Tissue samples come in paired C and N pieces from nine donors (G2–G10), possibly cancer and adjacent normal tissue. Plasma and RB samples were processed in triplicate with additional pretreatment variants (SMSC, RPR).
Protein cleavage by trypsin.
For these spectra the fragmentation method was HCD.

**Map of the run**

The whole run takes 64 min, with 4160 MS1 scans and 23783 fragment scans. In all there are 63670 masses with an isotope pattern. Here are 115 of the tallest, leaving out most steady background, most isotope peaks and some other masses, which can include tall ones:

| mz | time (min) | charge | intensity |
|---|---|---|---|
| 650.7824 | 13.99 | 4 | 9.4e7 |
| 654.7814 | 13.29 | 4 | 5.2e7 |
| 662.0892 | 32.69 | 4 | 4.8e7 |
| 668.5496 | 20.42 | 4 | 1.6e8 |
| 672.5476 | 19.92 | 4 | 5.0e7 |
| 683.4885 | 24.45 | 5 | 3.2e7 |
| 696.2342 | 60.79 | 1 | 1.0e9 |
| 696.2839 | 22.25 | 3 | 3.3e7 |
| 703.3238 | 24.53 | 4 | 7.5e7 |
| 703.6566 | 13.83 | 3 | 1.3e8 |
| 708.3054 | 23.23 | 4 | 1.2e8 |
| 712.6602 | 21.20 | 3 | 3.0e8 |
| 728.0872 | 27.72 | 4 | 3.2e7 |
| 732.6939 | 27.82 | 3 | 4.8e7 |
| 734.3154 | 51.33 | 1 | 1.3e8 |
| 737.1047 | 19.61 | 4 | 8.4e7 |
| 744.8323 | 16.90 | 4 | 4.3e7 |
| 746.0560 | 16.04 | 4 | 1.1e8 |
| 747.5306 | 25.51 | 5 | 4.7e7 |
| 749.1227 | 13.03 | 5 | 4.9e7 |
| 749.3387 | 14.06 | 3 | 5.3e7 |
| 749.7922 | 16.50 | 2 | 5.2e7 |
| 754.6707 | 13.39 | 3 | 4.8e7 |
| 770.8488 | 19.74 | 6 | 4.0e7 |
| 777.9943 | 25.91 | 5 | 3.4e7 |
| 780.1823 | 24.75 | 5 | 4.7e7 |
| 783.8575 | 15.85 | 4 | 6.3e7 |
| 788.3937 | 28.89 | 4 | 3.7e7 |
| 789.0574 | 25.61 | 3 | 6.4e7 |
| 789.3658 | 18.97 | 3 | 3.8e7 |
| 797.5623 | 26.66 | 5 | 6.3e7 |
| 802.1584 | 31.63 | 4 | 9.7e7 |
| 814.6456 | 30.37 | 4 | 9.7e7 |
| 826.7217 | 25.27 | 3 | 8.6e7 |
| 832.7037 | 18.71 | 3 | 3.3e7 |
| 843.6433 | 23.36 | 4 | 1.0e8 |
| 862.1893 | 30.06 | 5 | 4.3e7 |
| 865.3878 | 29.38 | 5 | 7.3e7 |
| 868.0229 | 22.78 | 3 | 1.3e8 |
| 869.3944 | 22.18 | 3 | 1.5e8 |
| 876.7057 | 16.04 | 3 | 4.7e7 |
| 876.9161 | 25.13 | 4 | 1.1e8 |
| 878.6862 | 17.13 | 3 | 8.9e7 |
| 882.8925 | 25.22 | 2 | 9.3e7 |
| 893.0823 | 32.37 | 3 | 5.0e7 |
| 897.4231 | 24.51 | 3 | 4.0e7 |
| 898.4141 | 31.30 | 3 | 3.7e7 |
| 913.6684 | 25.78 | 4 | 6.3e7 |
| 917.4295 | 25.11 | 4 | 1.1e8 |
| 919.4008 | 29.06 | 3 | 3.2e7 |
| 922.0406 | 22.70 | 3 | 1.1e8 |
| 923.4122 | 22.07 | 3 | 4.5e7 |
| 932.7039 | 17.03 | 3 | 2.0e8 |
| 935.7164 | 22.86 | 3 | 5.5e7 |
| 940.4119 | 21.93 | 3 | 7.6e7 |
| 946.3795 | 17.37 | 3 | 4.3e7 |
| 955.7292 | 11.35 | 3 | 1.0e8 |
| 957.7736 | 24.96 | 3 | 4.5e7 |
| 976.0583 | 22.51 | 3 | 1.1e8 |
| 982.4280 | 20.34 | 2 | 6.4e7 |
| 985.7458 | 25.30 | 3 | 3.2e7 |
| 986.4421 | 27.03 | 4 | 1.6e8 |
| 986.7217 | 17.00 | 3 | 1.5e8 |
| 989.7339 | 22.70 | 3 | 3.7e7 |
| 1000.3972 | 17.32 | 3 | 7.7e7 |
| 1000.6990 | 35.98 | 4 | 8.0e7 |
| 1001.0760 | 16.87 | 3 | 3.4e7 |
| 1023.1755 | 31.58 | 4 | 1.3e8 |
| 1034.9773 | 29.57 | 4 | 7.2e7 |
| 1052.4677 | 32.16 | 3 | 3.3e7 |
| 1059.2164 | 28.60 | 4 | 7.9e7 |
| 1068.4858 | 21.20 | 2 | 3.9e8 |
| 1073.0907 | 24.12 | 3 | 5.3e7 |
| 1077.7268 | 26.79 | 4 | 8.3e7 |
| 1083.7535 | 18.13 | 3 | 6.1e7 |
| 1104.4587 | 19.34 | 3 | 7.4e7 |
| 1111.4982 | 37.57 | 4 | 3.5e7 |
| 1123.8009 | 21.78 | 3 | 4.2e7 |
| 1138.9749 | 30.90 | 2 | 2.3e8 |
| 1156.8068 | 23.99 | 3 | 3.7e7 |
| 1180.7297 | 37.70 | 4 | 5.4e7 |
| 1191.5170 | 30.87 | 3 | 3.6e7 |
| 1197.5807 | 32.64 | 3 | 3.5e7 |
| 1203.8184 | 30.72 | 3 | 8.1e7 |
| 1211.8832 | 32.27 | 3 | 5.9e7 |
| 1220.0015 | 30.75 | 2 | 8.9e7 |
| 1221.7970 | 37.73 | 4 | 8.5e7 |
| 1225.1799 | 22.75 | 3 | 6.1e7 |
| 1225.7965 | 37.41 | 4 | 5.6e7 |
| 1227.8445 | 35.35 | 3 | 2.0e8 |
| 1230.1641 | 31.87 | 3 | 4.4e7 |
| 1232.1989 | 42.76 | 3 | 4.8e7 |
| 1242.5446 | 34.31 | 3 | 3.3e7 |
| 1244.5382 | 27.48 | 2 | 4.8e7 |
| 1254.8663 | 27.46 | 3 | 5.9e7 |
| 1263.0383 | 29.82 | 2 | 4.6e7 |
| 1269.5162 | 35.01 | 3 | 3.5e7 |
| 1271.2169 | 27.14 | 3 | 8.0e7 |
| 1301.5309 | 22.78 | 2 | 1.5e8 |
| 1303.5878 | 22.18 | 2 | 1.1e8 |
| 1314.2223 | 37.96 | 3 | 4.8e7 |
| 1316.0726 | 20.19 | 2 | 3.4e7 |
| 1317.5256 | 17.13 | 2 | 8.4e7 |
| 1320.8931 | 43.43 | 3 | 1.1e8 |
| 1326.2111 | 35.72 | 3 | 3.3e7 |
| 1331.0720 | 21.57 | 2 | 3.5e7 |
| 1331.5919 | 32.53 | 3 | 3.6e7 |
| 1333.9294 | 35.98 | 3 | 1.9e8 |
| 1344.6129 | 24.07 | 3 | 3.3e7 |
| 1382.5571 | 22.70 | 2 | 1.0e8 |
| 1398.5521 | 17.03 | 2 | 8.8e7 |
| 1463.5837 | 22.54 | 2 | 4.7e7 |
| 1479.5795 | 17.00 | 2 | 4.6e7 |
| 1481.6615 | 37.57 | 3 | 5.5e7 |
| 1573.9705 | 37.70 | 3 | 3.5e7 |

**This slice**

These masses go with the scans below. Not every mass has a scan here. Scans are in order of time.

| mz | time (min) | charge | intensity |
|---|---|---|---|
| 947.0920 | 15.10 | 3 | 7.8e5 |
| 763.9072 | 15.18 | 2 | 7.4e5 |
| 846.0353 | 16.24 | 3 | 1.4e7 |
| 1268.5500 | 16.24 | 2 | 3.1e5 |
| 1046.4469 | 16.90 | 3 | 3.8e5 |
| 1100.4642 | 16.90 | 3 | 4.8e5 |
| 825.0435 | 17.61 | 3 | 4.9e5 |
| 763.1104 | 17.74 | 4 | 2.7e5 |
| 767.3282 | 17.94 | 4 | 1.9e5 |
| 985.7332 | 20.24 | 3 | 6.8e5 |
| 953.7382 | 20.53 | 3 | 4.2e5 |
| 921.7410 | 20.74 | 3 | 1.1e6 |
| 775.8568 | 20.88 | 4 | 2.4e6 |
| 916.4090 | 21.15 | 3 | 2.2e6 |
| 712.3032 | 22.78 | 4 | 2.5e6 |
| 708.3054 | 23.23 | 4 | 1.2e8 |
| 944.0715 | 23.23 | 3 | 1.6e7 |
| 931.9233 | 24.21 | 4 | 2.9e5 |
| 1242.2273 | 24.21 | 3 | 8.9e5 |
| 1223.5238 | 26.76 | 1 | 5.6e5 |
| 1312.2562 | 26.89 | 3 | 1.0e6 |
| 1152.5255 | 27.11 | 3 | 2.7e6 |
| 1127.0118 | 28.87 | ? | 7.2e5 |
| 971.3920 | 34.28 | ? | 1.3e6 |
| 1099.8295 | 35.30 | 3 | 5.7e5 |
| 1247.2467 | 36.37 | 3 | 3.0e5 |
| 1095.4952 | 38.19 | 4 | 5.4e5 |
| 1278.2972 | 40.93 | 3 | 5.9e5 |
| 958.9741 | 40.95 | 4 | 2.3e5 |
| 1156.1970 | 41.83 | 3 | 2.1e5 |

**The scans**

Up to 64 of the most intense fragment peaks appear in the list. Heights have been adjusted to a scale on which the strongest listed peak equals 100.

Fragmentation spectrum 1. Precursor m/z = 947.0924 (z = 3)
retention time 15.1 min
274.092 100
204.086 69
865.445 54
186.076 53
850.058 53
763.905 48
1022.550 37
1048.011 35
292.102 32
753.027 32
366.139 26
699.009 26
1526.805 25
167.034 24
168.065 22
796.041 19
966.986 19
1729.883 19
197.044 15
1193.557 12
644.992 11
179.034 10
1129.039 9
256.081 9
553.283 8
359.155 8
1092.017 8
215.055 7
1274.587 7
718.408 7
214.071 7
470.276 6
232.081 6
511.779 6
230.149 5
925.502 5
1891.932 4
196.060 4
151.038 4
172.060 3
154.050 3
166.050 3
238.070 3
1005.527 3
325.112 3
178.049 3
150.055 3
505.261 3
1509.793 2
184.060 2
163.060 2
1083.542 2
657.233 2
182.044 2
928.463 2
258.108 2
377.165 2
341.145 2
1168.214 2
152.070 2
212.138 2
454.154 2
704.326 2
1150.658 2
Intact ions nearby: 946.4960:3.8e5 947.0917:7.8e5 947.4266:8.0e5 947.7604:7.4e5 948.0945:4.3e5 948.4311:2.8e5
Interpreted peaks: no ion series assigned
Sequences that fit: unassigned

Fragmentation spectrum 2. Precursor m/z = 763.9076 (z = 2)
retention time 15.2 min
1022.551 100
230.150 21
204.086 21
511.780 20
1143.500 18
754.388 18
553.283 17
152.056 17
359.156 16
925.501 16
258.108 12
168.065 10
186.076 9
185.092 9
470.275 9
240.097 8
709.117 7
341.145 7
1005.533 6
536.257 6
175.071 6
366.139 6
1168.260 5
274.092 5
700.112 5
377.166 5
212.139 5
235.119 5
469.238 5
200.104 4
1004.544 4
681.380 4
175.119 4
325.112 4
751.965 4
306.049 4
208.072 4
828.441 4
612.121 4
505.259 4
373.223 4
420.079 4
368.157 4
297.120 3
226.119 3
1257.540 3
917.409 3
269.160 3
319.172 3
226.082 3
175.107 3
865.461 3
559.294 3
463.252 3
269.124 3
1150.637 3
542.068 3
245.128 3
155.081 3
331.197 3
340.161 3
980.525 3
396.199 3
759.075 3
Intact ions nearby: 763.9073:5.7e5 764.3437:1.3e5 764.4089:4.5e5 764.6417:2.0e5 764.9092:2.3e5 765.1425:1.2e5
Interpreted peaks: 1022.551 = y9, 230.150 = internal TK, 511.780 = y9 2+, 553.283 = y5, 359.156 = b4-H2O, 925.501 = y8, 258.108 = b3-H2O, 470.275 = internal KPPF, 1005.533 = y9-NH3, 536.257 = y5-NH3, 175.071 = b2, 377.166 = b4, 212.139 = internal TK-H2O, 235.119 = internal PH, 1004.544 = y9-H2O, 681.380 = y6, 175.119 = y1, 828.441 = y7, 505.259 = b5, 373.223 = internal PFK, 319.172 = y3, 463.252 = y8 2+, 1150.637 = y10, 245.128 = y2-NH3, 331.197 = internal TTK
Sequences that fit: {"SSTTKPPFKPHGSR": "99%"}

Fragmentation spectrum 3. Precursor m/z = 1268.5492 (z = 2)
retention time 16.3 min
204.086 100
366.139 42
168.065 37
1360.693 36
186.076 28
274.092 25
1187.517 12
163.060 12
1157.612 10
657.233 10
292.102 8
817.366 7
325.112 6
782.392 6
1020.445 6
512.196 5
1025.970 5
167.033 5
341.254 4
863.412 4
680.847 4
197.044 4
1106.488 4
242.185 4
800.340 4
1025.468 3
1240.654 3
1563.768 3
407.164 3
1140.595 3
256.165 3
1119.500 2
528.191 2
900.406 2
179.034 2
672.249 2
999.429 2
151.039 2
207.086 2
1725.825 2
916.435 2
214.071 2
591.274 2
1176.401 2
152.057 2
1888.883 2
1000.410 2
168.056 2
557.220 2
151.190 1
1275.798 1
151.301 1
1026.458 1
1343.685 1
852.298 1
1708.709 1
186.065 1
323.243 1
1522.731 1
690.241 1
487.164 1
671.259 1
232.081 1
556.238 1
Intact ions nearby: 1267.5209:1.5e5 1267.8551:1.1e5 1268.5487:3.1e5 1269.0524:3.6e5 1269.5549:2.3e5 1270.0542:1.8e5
Interpreted peaks: 204.086 = ox HexNAc, 366.139 = ox HexHexNAc, 168.065 = ox HexNAc-2H2O, 1360.693 = Y1, 186.076 = ox HexNAc-H2O, 1157.612 = Y0, 817.366 = y7, 782.392 = Y2 2+, 1025.970 = Y5 2+ isotope, 341.254 = b3, 863.412 = Y3 2+, 680.847 = Y1 2+, 242.185 = b2, 800.340 = y7-NH3, 1025.468 = Y5 2+, 1563.768 = Y2, 528.191 = ox Hex2HexNAc, 1725.825 = Y3, 916.435 = y8, 591.274 = y5, 557.220 = internal PESEN, 323.243 = b3-H2O, 671.259 = internal PESENN
Sequences that fit: {"LKVPESENNK plus an N-glycan near 1378 Da; its composition is open": "90%"}

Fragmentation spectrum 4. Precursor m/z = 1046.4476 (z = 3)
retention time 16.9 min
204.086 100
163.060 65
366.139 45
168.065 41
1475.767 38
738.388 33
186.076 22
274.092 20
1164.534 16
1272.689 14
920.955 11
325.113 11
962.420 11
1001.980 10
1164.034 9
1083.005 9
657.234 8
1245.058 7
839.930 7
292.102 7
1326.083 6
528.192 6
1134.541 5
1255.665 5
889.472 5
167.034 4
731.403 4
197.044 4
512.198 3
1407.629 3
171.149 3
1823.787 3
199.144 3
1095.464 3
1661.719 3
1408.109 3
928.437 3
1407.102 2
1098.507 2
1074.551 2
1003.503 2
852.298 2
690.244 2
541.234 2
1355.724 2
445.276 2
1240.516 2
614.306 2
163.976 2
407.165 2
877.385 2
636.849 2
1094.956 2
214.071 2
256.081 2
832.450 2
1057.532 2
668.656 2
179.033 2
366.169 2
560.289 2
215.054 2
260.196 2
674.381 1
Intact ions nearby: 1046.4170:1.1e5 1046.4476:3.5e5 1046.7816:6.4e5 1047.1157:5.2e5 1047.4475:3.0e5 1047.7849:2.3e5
Interpreted peaks: 204.086 = ox HexNAc, 366.139 = ox HexHexNAc, 168.065 = ox HexNAc-2H2O, 1475.767 = Y1, 738.388 = Y1 2+, 186.076 = ox HexNAc-H2O, 1272.689 = Y0, 920.955 = Y3 2+, 1001.980 = Y4 2+, 1083.005 = Y5 2+, 839.930 = Y2 2+, 528.192 = ox Hex2HexNAc, 889.472 = y9, 731.403 = y7, 171.149 = a2, 199.144 = b2, 1074.551 = y11, 445.276 = y4, 614.306 = Y3 3+, 636.849 = Y0 2+, 832.450 = y8, 1057.532 = y11-NH3, 560.289 = Y2 3+, 260.196 = y2, 674.381 = y6
Sequences that fit: {"VVANGTGTQGQLK with an N-glycan of about 1865 Da, composition not settled": "90%"}

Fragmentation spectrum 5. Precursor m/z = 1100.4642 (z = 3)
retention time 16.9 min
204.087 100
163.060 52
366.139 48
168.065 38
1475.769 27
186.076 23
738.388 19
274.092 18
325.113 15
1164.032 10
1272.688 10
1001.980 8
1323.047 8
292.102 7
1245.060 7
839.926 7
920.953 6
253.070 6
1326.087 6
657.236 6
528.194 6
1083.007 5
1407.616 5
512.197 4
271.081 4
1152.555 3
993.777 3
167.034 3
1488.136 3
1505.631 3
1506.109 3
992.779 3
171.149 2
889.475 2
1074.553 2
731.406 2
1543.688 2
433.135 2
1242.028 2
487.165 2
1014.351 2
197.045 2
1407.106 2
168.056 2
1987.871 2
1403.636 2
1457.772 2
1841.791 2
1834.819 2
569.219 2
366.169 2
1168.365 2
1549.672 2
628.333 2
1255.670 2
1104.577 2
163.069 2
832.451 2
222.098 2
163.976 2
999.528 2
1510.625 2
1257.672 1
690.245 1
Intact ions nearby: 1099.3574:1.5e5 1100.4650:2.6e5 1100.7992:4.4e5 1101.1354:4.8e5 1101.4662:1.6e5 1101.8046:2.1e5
Interpreted peaks: 204.087 = ox HexNAc, 366.139 = ox HexHexNAc, 168.065 = ox HexNAc-2H2O, 1475.769 = Y1, 186.076 = ox HexNAc-H2O, 738.388 = Y1 2+, 1272.688 = Y0, 1001.980 = Y4 2+, 839.926 = Y2 2+, 920.953 = Y3 2+, 528.194 = ox Hex2HexNAc, 1083.007 = Y5 2+, 171.149 = a2, 889.475 = y9, 1074.553 = y11, 731.406 = y7, 832.451 = y8
Sequences that fit: {"VVANGTGTQGQLK plus an N-glycan near 2027 Da; its composition is open": "90%"}

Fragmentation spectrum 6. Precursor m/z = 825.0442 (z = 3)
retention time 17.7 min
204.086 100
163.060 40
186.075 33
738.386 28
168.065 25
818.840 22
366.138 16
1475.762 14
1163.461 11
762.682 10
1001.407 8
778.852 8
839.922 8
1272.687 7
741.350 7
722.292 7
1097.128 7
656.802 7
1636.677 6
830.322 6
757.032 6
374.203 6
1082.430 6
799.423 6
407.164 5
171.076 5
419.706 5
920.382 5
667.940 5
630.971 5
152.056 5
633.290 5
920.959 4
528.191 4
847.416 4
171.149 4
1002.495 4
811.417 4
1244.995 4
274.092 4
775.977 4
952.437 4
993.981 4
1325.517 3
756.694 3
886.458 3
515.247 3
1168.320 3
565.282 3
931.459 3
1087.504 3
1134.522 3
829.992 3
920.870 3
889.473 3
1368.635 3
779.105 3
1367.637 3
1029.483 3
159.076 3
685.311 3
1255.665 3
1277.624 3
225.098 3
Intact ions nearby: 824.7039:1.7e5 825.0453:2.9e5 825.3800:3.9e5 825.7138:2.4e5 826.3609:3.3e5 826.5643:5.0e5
Interpreted peaks: no ion series assigned
Sequences that fit: no confident match

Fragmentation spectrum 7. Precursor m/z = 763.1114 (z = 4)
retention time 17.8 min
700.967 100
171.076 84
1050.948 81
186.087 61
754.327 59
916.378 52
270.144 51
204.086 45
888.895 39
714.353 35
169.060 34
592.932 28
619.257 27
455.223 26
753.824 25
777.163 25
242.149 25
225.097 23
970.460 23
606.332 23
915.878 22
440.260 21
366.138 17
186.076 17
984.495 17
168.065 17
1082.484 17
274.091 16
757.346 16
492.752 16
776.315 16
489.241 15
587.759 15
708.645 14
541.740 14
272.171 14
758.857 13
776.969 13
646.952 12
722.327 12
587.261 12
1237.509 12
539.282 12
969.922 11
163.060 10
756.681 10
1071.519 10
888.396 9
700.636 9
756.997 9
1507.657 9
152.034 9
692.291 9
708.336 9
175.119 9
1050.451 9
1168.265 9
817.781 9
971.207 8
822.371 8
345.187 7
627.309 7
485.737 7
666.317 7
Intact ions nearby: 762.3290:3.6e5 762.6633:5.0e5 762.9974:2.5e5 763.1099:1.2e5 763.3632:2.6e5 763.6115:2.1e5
Interpreted peaks: 225.097 = b2, 970.460 = y9, 758.857 = prec-NH3 4+, 1071.519 = y10, 175.119 = y1, 627.309 = y12-H2O 2+, 485.737 = y9 2+
Sequences that fit: {"SHTSSTHHPEVTSTSTTSITPNHTSTGTR": "60%"}

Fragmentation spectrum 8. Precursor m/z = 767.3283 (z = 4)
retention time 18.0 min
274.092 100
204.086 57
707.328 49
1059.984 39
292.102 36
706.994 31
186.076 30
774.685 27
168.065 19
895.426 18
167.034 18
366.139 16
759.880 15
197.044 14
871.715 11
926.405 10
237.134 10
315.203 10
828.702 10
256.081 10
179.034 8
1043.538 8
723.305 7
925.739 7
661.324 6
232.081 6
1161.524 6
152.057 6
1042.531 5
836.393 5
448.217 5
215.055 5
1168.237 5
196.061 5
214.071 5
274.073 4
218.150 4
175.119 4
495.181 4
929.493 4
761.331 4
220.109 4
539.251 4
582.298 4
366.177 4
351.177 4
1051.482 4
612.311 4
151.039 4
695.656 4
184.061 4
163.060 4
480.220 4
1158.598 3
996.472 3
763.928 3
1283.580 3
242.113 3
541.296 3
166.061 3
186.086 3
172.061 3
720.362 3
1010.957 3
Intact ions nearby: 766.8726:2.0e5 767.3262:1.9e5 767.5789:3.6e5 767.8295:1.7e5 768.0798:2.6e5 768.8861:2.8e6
Interpreted peaks: 274.092 = ox NeuAc-H2O, 204.086 = ox HexNAc, 707.328 = Y0 3+ isotope, 1059.984 = Y0 2+, 292.102 = ox NeuAc, 706.994 = Y0 3+, 186.076 = ox HexNAc-H2O, 774.685 = Y1 3+, 168.065 = ox HexNAc-2H2O, 895.426 = y8, 366.139 = ox HexHexNAc, 237.134 = b2, 723.305 = b6, 1161.524 = Y1 2+, 836.393 = b7, 448.217 = y8 2+, 218.150 = y2, 539.251 = b10-H2O 2+, 366.177 = b3, 612.311 = y5, 480.220 = b4, 1283.580 = y12
Sequences that fit: {"VHENENIGTTEPGEHQEAK with O-linked sugar of composition HexNAc1Hex1NeuAc2 (+947.323 Da) (unlocalised)": "90%"}

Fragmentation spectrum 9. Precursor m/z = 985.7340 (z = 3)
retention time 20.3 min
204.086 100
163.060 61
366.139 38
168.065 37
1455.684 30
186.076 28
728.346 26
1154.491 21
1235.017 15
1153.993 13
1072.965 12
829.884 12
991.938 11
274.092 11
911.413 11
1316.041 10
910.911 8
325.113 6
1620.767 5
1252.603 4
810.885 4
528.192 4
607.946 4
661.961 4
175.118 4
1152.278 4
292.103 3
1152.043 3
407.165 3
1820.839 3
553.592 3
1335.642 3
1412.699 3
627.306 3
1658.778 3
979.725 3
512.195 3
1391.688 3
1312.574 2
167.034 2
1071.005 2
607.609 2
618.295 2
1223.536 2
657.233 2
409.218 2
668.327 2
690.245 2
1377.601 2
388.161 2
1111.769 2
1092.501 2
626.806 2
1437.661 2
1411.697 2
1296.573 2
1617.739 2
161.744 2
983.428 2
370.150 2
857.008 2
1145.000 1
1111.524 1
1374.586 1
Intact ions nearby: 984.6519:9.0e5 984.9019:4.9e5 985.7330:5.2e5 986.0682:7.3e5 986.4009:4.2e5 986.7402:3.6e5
Interpreted peaks: 204.086 = ox HexNAc, 366.139 = ox HexHexNAc, 168.065 = ox HexNAc-2H2O, 1455.684 = Y1, 186.076 = ox HexNAc-H2O, 728.346 = Y1 2+, 1072.965 = Y5 2+, 829.884 = Y2 2+, 991.938 = Y4 2+, 911.413 = Y3 2+ isotope, 910.911 = Y3 2+, 1252.603 = Y0, 528.192 = ox Hex2HexNAc, 607.946 = Y3 3+ isotope, 175.118 = y1, 1820.839 = Y3, 553.592 = Y2 3+, 627.306 = Y0 2+ isotope, 1658.778 = Y2, 607.609 = Y3 3+, 409.218 = y3, 388.161 = b3, 626.806 = Y0 2+, 370.150 = b3-H2O
Sequences that fit: {"SYHNQTISFR, glycosylated (about 1703 Da of glycan, composition uncertain)": "90%"}

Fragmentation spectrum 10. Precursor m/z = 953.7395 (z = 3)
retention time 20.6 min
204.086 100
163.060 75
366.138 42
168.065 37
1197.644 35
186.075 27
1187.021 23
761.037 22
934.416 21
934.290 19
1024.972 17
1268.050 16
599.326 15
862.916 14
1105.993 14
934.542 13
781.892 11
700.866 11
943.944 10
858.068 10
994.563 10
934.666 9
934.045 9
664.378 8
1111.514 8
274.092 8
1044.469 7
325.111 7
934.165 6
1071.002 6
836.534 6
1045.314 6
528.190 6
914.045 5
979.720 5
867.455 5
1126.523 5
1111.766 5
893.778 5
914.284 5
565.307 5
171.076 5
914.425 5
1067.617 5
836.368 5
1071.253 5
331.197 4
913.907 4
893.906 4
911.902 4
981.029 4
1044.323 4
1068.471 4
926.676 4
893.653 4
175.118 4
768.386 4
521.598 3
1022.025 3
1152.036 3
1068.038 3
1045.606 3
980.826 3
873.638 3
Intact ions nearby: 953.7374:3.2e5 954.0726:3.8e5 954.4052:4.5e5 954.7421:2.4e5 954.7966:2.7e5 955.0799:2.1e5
Interpreted peaks: 204.086 = ox HexNAc, 366.138 = ox HexHexNAc, 168.065 = ox HexNAc-2H2O, 1197.644 = Y1, 186.075 = ox HexNAc-H2O, 599.326 = Y1 2+, 862.916 = Y4 2+, 781.892 = Y3 2+, 700.866 = Y2 2+, 943.944 = Y5 2+, 994.563 = Y0, 664.378 = b6, 528.190 = ox Hex2HexNAc, 565.307 = b5, 331.197 = y3, 521.598 = Y3 3+
Sequences that fit: {"NVTLHVPSK, glycosylated (about 1865 Da of glycan, composition uncertain)": "90%"}

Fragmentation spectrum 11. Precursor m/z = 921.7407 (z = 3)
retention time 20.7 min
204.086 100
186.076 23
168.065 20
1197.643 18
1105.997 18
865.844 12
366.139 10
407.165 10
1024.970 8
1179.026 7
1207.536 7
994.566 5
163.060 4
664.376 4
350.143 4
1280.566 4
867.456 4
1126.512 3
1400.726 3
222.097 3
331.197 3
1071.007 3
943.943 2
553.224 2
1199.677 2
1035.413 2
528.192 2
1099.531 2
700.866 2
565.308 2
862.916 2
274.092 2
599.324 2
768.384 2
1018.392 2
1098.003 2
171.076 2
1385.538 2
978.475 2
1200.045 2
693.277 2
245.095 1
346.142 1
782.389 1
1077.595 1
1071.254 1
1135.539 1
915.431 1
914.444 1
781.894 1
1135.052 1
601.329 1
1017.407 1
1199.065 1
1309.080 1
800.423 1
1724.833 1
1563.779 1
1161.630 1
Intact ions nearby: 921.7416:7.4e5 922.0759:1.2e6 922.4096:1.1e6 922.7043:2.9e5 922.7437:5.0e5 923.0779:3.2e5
Interpreted peaks: 204.086 = ox HexNAc, 186.076 = ox HexNAc-H2O, 168.065 = ox HexNAc-2H2O, 1197.643 = Y1, 366.139 = ox HexHexNAc, 994.566 = Y0, 664.376 = b6, 1400.726 = Y2, 331.197 = y3, 943.943 = Y5 2+, 528.192 = ox Hex2HexNAc, 700.866 = Y2 2+, 565.308 = b5, 862.916 = Y4 2+, 599.324 = Y1 2+, 782.389 = Y3 2+ isotope, 781.894 = Y3 2+, 1724.833 = Y4
Sequences that fit: {"NVTLHVPSK plus an N-glycan near 1769 Da; its composition is open": "90%"}

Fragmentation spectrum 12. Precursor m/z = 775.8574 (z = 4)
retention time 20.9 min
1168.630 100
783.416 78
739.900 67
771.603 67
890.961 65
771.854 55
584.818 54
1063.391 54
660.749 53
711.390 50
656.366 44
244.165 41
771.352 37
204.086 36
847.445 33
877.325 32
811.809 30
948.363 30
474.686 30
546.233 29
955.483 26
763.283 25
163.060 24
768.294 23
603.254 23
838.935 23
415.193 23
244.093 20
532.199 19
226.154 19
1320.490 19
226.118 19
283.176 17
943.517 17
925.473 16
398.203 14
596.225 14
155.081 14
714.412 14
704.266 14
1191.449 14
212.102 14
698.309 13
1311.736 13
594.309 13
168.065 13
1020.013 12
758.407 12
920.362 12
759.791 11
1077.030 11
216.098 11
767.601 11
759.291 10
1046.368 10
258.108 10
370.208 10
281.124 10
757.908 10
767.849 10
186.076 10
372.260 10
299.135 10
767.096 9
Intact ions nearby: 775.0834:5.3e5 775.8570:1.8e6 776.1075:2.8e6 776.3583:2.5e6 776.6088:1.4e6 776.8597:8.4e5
Interpreted peaks: 1168.630 = y11, 783.416 = y16 2+, 739.900 = y15 2+, 771.603 = prec-NH3 4+, 890.961 = y18 2+, 771.854 = prec-NH3 4+ isotope, 584.818 = y11 2+, 1063.391 = b9, 660.749 = b11 2+, 711.390 = y14 2+, 244.165 = y2, 771.352 = prec-H2O 4+, 847.445 = y17 2+, 877.325 = b7, 811.809 = b14 2+, 948.363 = b8, 474.686 = b8 2+, 546.233 = b4, 955.483 = y19 2+, 763.283 = b6, 768.294 = b13 2+, 603.254 = b5, 838.935 = y17-NH3 2+, 415.193 = b3, 244.093 = internal DQ, 532.199 = b9 2+, 226.154 = y2-H2O, 1320.490 = b11, 226.118 = internal PQ, 943.517 = y9, 596.225 = b10 2+, 155.081 = internal GP, 714.412 = y7, 704.266 = b12 2+, 1191.449 = b10, 212.102 = internal GPG, 594.309 = y18 3+, 759.791 = b13-H2O 2+ isotope, 1077.030 = y21 2+, 216.098 = internal SQ, 759.291 = b13-H2O 2+, 1046.368 = b9-NH3, 258.108 = internal QE, 372.260 = y3, 299.135 = internal SGPG
Sequences that fit: {"REEMGC(cam)NADQESQSGPGVPQTQGGEVKPK": "99%"}

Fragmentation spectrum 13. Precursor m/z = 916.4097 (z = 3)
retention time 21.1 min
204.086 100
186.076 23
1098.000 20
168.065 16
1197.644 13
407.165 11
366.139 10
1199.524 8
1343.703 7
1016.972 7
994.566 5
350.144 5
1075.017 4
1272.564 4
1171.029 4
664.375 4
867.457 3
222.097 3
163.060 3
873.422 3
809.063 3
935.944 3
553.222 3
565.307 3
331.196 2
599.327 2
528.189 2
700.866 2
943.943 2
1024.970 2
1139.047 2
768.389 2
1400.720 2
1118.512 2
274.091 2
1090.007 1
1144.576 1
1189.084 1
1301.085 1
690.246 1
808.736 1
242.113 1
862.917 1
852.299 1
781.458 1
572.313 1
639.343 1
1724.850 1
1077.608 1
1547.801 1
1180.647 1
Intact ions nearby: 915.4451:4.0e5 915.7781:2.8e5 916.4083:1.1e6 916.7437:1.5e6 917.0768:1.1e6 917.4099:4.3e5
Interpreted peaks: 204.086 = ox HexNAc, 186.076 = ox HexNAc-H2O, 168.065 = ox HexNAc-2H2O, 1197.644 = Y1, 366.139 = ox HexHexNAc, 1343.703 = Y1+Fuc, 994.566 = Y0, 664.375 = b6, 565.307 = b5, 331.196 = y3, 599.327 = Y1 2+, 528.189 = ox Hex2HexNAc, 700.866 = Y2 2+, 943.943 = Y5 2+, 1400.720 = Y2, 862.917 = Y4 2+, 781.458 = y7, 1724.850 = Y4
Sequences that fit: {"NVTLHVPSK plus an N-glycan near 1753 Da; its composition is open": "90%"}

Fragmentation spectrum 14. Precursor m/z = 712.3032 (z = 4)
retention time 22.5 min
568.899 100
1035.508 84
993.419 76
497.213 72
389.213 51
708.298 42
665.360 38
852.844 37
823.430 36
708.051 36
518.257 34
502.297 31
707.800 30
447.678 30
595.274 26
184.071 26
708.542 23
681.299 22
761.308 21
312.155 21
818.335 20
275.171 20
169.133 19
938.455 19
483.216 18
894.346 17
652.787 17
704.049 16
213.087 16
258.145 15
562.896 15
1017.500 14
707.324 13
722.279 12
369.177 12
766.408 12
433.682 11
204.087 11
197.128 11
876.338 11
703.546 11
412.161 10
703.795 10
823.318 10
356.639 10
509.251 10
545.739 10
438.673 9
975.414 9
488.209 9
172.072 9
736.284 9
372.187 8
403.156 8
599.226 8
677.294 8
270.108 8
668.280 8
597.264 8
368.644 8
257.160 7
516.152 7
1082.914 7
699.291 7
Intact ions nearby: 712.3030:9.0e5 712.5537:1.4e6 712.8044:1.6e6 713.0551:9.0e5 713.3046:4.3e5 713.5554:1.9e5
Interpreted peaks: no ion series assigned
Sequences that fit: unknown

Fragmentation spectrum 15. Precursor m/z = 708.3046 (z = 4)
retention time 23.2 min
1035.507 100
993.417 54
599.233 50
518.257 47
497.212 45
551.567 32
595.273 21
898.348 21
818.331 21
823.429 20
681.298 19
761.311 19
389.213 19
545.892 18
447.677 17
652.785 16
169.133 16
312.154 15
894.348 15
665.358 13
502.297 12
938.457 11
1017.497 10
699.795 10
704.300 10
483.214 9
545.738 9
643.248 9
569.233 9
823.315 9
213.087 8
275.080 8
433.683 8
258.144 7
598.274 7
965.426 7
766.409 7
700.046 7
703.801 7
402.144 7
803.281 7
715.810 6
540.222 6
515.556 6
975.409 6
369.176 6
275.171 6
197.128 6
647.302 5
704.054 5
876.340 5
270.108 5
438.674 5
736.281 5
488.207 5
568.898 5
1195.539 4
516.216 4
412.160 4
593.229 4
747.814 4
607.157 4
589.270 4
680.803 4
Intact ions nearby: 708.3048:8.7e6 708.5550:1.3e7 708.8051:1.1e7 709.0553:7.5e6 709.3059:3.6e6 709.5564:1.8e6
Interpreted peaks: 1035.507 = y9, 993.417 = b9, 518.257 = y9 2+, 497.212 = b9 2+, 595.273 = b11 2+, 898.348 = b16 2+, 818.331 = b15 2+, 823.429 = y7, 681.298 = b13 2+, 761.311 = b14 2+, 389.213 = y3, 545.892 = b15 3+, 447.677 = b8 2+, 652.785 = b12 2+, 169.133 = internal VP-CO, 312.154 = internal PVD, 894.348 = b8, 665.358 = y5, 502.297 = y4, 938.457 = y8, 1017.497 = y9-H2O, 704.300 = prec-H2O 4+ 2nd isotope, 545.738 = b10 2+, 643.248 = internal PVDGC(cam)N, 823.315 = b7, 213.087 = internal PD, 275.080 = internal C(cam)N, 258.144 = y2-NH3, 598.274 = y10 2+, 965.426 = a9, 766.409 = y6, 703.801 = prec-H2O 4+, 975.409 = b9-H2O, 369.176 = internal PVDG, 275.171 = y2, 197.128 = internal VP, 647.302 = internal PDGTYL, 704.054 = prec-H2O 4+ isotope, 876.340 = b8-H2O, 270.108 = internal PDG, 438.674 = b8-H2O 2+, 736.281 = b6, 488.207 = b9-H2O 2+, 1195.539 = y10, 412.160 = b7 2+, 589.270 = y10-H2O 2+
Sequences that fit: {"ATEC(cam)HHSAVPVDGC(cam)NC(cam)PDGTYLNQK": "99%"}

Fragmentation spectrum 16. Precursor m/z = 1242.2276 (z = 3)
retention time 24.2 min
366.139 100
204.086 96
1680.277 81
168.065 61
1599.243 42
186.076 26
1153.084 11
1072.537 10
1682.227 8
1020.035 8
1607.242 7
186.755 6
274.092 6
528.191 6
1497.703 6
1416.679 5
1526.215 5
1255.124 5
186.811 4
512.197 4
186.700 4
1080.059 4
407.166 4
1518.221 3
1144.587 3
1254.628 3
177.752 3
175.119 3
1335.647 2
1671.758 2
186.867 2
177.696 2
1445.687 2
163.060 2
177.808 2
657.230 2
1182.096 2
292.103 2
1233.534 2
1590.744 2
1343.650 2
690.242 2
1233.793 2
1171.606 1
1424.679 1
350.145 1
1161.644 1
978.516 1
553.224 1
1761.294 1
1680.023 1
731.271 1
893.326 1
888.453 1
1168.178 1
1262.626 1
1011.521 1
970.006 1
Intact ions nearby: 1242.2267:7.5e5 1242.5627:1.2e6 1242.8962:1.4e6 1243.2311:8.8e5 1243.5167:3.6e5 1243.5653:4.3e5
Interpreted peaks: 366.139 = ox HexHexNAc, 204.086 = ox HexNAc, 168.065 = ox HexNAc-2H2O, 186.076 = ox HexNAc-H2O, 1153.084 = Y1+Fuc 2+, 1072.537 = y11, 528.191 = ox Hex2HexNAc, 1255.124 = Y2+Fuc 2+ isotope, 512.197 = ox HexHexNAcFuc, 1080.059 = Y1 2+, 1254.628 = Y2+Fuc 2+, 175.119 = y1, 1343.650 = Y4 2+, 1171.606 = y12, 1424.679 = Y5 2+, 978.516 = Y0 2+, 888.453 = y9, 1262.626 = Y3 2+
Sequences that fit: {"RANTSALAVPSPVSNSASAR with an N-glycan of about 1769 Da, composition not settled": "90%"}

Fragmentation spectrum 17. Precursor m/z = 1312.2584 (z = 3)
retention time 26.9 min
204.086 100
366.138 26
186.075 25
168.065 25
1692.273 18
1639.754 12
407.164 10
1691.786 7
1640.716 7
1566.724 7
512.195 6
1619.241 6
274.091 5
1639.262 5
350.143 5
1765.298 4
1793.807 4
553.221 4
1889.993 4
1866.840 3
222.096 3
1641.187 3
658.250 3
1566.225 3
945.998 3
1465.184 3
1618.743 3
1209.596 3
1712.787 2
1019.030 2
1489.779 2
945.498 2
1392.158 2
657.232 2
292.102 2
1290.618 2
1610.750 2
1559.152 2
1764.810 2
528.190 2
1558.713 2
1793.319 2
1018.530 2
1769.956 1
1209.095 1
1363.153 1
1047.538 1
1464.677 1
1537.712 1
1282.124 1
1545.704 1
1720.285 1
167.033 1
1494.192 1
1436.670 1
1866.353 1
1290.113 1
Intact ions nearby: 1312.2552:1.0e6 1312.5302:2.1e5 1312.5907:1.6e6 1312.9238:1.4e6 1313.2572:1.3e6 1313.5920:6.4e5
Interpreted peaks: no ion series assigned
Sequences that fit: no peptide assigned

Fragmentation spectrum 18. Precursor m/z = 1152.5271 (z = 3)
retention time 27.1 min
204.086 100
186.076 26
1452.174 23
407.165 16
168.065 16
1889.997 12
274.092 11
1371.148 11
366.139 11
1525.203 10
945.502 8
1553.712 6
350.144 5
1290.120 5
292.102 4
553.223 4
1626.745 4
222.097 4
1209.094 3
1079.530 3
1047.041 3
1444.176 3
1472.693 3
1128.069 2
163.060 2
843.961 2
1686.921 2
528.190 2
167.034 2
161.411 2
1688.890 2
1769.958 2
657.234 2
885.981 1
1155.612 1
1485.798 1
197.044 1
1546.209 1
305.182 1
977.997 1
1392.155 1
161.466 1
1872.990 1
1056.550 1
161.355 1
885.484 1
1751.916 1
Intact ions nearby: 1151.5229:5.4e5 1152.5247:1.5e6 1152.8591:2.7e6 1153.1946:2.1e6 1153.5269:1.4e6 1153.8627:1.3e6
Interpreted peaks: 204.086 = ox HexNAc, 186.076 = ox HexNAc-H2O, 168.065 = ox HexNAc-2H2O, 1889.997 = Y1, 366.139 = ox HexHexNAc, 945.502 = Y1 2+, 1290.120 = Y5 2+, 1209.094 = Y4 2+, 1047.041 = Y2 2+, 1128.069 = Y3 2+, 843.961 = Y0 2+, 1686.921 = Y0, 528.190 = ox Hex2HexNAc, 1155.612 = b11, 305.182 = y3, 1056.550 = b10
Sequences that fit: {"VTVRPGESVMVNISAK carrying about 1769 Da of N-glycan of unsettled composition": "90%"}

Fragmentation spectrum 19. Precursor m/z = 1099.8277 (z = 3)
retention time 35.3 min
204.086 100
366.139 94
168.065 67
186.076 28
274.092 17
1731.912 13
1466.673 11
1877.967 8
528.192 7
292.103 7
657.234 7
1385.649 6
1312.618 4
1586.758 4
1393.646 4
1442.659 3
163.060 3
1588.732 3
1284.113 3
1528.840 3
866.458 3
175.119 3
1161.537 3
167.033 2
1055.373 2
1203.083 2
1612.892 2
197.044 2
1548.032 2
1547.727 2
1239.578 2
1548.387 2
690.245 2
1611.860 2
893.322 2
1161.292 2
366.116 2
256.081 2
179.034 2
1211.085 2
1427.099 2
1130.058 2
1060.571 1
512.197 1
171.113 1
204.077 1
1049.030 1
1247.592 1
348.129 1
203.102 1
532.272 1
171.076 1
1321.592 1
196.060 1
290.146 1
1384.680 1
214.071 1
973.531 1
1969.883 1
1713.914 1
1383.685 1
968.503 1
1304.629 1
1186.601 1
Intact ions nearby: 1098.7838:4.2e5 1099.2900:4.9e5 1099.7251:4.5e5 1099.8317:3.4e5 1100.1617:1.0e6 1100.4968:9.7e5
Interpreted peaks: 204.086 = ox HexNAc, 366.139 = ox HexHexNAc, 168.065 = ox HexNAc-2H2O, 186.076 = ox HexNAc-H2O, 1731.912 = Y1, 1877.967 = Y1+Fuc, 528.192 = ox Hex2HexNAc, 1528.840 = Y0, 175.119 = y1, 1211.085 = Y5 2+, 1130.058 = Y4 2+, 1060.571 = y9, 512.197 = ox HexHexNAcFuc, 171.113 = b2, 1049.030 = Y3 2+, 532.272 = y4, 290.146 = y2, 973.531 = y8
Sequences that fit: {"LGALNSSLQLLEDR with an N-glycan of about 1769 Da, composition not settled": "90%"}

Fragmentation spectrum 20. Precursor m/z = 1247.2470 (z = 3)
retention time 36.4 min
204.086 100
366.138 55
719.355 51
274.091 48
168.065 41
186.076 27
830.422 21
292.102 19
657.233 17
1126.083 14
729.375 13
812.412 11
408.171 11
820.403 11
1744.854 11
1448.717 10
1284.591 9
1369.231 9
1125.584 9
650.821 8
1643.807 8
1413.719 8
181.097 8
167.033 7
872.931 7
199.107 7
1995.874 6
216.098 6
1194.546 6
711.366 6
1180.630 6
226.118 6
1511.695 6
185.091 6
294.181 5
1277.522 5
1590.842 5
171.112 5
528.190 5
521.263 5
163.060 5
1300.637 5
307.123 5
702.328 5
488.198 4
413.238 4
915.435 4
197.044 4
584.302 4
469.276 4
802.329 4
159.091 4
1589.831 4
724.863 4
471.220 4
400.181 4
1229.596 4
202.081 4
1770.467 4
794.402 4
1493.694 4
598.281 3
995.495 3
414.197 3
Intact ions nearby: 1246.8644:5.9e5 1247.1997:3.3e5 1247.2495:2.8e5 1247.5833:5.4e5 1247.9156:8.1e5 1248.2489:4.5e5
Interpreted peaks: 719.355 = y7, 830.422 = b9, 729.375 = b8, 812.412 = b9-H2O, 408.171 = y4, 820.403 = y8, 1744.854 = b18, 1643.807 = b17, 1413.719 = b15, 1995.874 = y19, 1194.546 = y12, 711.366 = b8-H2O, 226.118 = internal PAG, 185.091 = b2, 1300.637 = b14, 307.123 = y3, 702.328 = y7-NH3, 488.198 = internal PTSSD, 413.238 = internal TLTP, 584.302 = internal PSSQAL, 159.091 = immonium W, 471.220 = internal PSSQA, 400.181 = internal PSSQ, 1229.596 = b13, 598.281 = b7-H2O, 414.197 = b5
Sequences that fit: {"SPAGTTTLTPSSQALTETPTSSDWQSTDATPTLTNSS": "90%"}

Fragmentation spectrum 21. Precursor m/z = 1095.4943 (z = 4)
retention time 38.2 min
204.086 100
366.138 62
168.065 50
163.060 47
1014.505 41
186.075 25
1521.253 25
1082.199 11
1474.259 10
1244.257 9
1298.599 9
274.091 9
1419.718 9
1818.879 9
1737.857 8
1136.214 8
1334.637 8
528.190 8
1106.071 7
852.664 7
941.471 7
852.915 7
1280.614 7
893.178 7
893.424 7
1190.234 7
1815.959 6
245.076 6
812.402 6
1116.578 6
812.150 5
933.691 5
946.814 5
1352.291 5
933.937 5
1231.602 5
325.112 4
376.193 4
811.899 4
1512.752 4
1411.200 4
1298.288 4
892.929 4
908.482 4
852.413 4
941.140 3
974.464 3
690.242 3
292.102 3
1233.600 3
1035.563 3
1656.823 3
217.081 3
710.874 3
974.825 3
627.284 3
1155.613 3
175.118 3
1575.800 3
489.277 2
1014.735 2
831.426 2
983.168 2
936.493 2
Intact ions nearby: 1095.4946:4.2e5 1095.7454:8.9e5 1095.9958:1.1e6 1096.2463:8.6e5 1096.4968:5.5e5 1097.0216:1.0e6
Interpreted peaks: 204.086 = ox HexNAc, 366.138 = ox HexHexNAc, 168.065 = ox HexNAc-2H2O, 1014.505 = Y1 3+, 186.075 = ox HexNAc-H2O, 1521.253 = Y1 2+, 1082.199 = Y2 3+, 1244.257 = Y5 3+, 1419.718 = Y0 2+, 1136.214 = Y3 3+, 528.190 = ox Hex2HexNAc, 1106.071 = y19 2+, 852.664 = Y3 4+ isotope, 852.915 = b16-H2O 2+, 893.178 = Y4 4+ isotope, 893.424 = Y4 4+ 2nd isotope, 1190.234 = Y4 3+, 245.076 = b2, 812.402 = Y2 4+ 2nd isotope, 1116.578 = y9, 812.150 = Y2 4+ isotope, 946.814 = Y0 3+, 1231.602 = y10, 811.899 = Y2 4+, 892.929 = Y4 4+, 852.413 = Y3 4+, 217.081 = a2, 1155.613 = y20 2+, 175.118 = y1
Sequences that fit: {"DEIGNVSTSHLLILDDSVEMEIRPR carrying about 1541 Da of N-glycan of unsettled composition": "90%"}

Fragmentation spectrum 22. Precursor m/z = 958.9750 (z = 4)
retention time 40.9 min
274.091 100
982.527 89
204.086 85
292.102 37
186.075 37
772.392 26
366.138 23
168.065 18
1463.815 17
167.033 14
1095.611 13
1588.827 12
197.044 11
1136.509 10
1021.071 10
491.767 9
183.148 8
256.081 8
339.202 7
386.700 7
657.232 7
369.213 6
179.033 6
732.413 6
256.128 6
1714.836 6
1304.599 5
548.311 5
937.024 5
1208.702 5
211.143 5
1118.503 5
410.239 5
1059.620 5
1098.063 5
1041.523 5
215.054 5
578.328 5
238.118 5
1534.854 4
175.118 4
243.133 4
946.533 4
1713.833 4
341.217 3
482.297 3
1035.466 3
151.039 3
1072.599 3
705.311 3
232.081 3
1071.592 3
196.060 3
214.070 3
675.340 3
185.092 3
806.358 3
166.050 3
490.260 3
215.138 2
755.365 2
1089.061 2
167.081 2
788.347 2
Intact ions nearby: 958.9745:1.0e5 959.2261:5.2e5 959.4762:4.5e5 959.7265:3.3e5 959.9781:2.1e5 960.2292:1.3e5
Interpreted peaks: 274.091 = ox NeuAc-H2O, 982.527 = y9, 204.086 = ox HexNAc, 292.102 = ox NeuAc, 186.075 = ox HexNAc-H2O, 772.392 = y7, 366.138 = ox HexHexNAc, 168.065 = ox HexNAc-2H2O, 1463.815 = y14, 1095.611 = y10, 1588.827 = Y0 2+, 1136.509 = b10, 1021.071 = y20 2+, 491.767 = y9 2+, 183.148 = internal PI-CO, 339.202 = internal PIQ, 386.700 = y7 2+, 657.232 = ox HexHexNAcNeuAc, 369.213 = internal PSAI, 732.413 = y14 2+, 256.128 = internal APS, 1714.836 = b16 isotope, 1304.599 = b12, 548.311 = y10 2+, 937.024 = y18 2+, 1208.702 = y11, 211.143 = internal PI, 1118.503 = b10-H2O, 410.239 = internal APIQ, 578.328 = internal PAPIQA, 238.118 = internal APS-H2O, 1534.854 = y15, 175.118 = y1, 243.133 = b2, 1713.833 = b16, 482.297 = internal PSAIL, 1035.466 = b9, 705.311 = b6, 1071.592 = y21 2+, 675.340 = y6, 185.092 = internal PS, 806.358 = b7, 490.260 = y4, 215.138 = a2, 755.365 = y7-NH3, 167.081 = internal PS-H2O, 788.347 = b7-H2O
Sequences that fit: {"IEETTMTTQTPAPIQAPSAILPLPGQSVER, carrying O-linked sugar of composition HexNAc1Hex1NeuAc1 (+656.228 Da) at an undetermined site": "90%"}

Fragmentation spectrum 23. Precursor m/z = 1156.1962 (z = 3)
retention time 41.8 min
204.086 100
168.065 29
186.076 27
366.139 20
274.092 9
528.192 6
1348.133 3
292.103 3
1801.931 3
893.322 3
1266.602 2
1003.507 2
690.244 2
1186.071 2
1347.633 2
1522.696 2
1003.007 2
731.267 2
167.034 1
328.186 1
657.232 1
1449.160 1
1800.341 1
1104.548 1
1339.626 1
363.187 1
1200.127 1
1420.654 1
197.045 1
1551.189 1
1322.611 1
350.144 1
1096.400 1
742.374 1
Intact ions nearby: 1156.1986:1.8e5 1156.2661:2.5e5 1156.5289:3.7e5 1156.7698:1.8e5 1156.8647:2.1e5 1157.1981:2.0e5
Interpreted peaks: 204.086 = ox HexNAc, 168.065 = ox HexNAc-2H2O, 186.076 = ox HexNAc-H2O, 366.139 = ox HexHexNAc, 528.192 = ox Hex2HexNAc, 1348.133 = Y5 2+ isotope, 1801.931 = Y0, 1266.602 = Y4 2+, 1003.507 = Y1 2+ isotope, 1347.633 = Y5 2+, 1003.007 = Y1 2+, 328.186 = b3, 1104.548 = Y2 2+, 363.187 = y3, 742.374 = b6
Sequences that fit: {"VIDLWDLAQSANLTDK, glycosylated (about 1664 Da of glycan, composition uncertain), taking the precursor as the M+1 isotope peak": "90%"}

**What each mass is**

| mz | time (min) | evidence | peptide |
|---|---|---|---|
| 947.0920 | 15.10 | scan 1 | unassigned |
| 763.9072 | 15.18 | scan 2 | SSTTKPPFKPHGSR |
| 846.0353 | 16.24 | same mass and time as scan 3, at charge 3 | LKVPESENNK plus an N-glycan near 1378 Da; its composition is open |
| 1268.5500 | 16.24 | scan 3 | LKVPESENNK, glycosylated (about 1378 Da of glycan, composition uncertain) |
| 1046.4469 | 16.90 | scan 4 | VVANGTGTQGQLK carrying about 1865 Da of N-glycan of unsettled composition |
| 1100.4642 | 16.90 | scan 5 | VVANGTGTQGQLK with an N-glycan of about 2027 Da, composition not settled |
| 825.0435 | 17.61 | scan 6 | unassigned |
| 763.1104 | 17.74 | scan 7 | SHTSSTHHPEVTSTSTTSITPNHTSTGTR (uncertain) |
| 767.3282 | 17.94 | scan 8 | VHENENIGTTEPGEHQEAK with O-linked sugar of composition HexNAc1Hex1NeuAc2 (+947.323 Da); the site is not settled |
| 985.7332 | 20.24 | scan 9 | SYHNQTISFR carrying about 1703 Da of N-glycan of unsettled composition |
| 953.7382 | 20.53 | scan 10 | NVTLHVPSK with an N-glycan of about 1865 Da, composition not settled |
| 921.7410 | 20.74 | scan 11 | NVTLHVPSK plus an N-glycan near 1769 Da; its composition is open |
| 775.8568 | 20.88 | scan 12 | REEMGC(cam)NADQESQSGPGVPQTQGGEVKPK |
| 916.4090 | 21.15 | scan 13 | NVTLHVPSK, glycosylated (about 1753 Da of glycan, composition uncertain) |
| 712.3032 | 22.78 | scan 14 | unassigned |
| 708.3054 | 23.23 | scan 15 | ATEC(cam)HHSAVPVDGC(cam)NC(cam)PDGTYLNQK |
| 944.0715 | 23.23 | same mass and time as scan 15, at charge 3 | ATEC(cam)HHSAVPVDGC(cam)NC(cam)PDGTYLNQK |
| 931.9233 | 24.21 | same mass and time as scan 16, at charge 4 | RANTSALAVPSPVSNSASAR with an N-glycan of about 1769 Da, composition not settled |
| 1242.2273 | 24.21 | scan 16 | RANTSALAVPSPVSNSASAR carrying about 1769 Da of N-glycan of unsettled composition |
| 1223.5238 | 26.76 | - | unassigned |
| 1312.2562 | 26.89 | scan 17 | unassigned |
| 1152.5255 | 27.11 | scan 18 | VTVRPGESVMVNISAK plus an N-glycan near 1769 Da; its composition is open |
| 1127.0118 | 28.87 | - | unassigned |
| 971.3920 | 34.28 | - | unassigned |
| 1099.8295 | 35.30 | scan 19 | LGALNSSLQLLEDR carrying about 1769 Da of N-glycan of unsettled composition |
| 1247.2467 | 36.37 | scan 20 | SPAGTTTLTPSSQALTETPTSSDWQSTDATPTLTNSS |
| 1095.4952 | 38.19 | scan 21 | DEIGNVSTSHLLILDDSVEMEIRPR, glycosylated (about 1541 Da of glycan, composition uncertain) |
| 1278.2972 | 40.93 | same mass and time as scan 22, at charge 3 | IEETTMTTQTPAPIQAPSAILPLPGQSVER with O-linked sugar of composition HexNAc1Hex1NeuAc1 (+656.228 Da); the site is not settled |
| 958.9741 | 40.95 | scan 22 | IEETTMTTQTPAPIQAPSAILPLPGQSVER and O-linked sugar of composition HexNAc1Hex1NeuAc1 (+656.228 Da), position not fixed by the fragments |
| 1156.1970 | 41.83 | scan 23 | VIDLWDLAQSANLTDK, glycosylated (about 1664 Da of glycan, composition uncertain), taking the precursor as the M+1 isotope peak |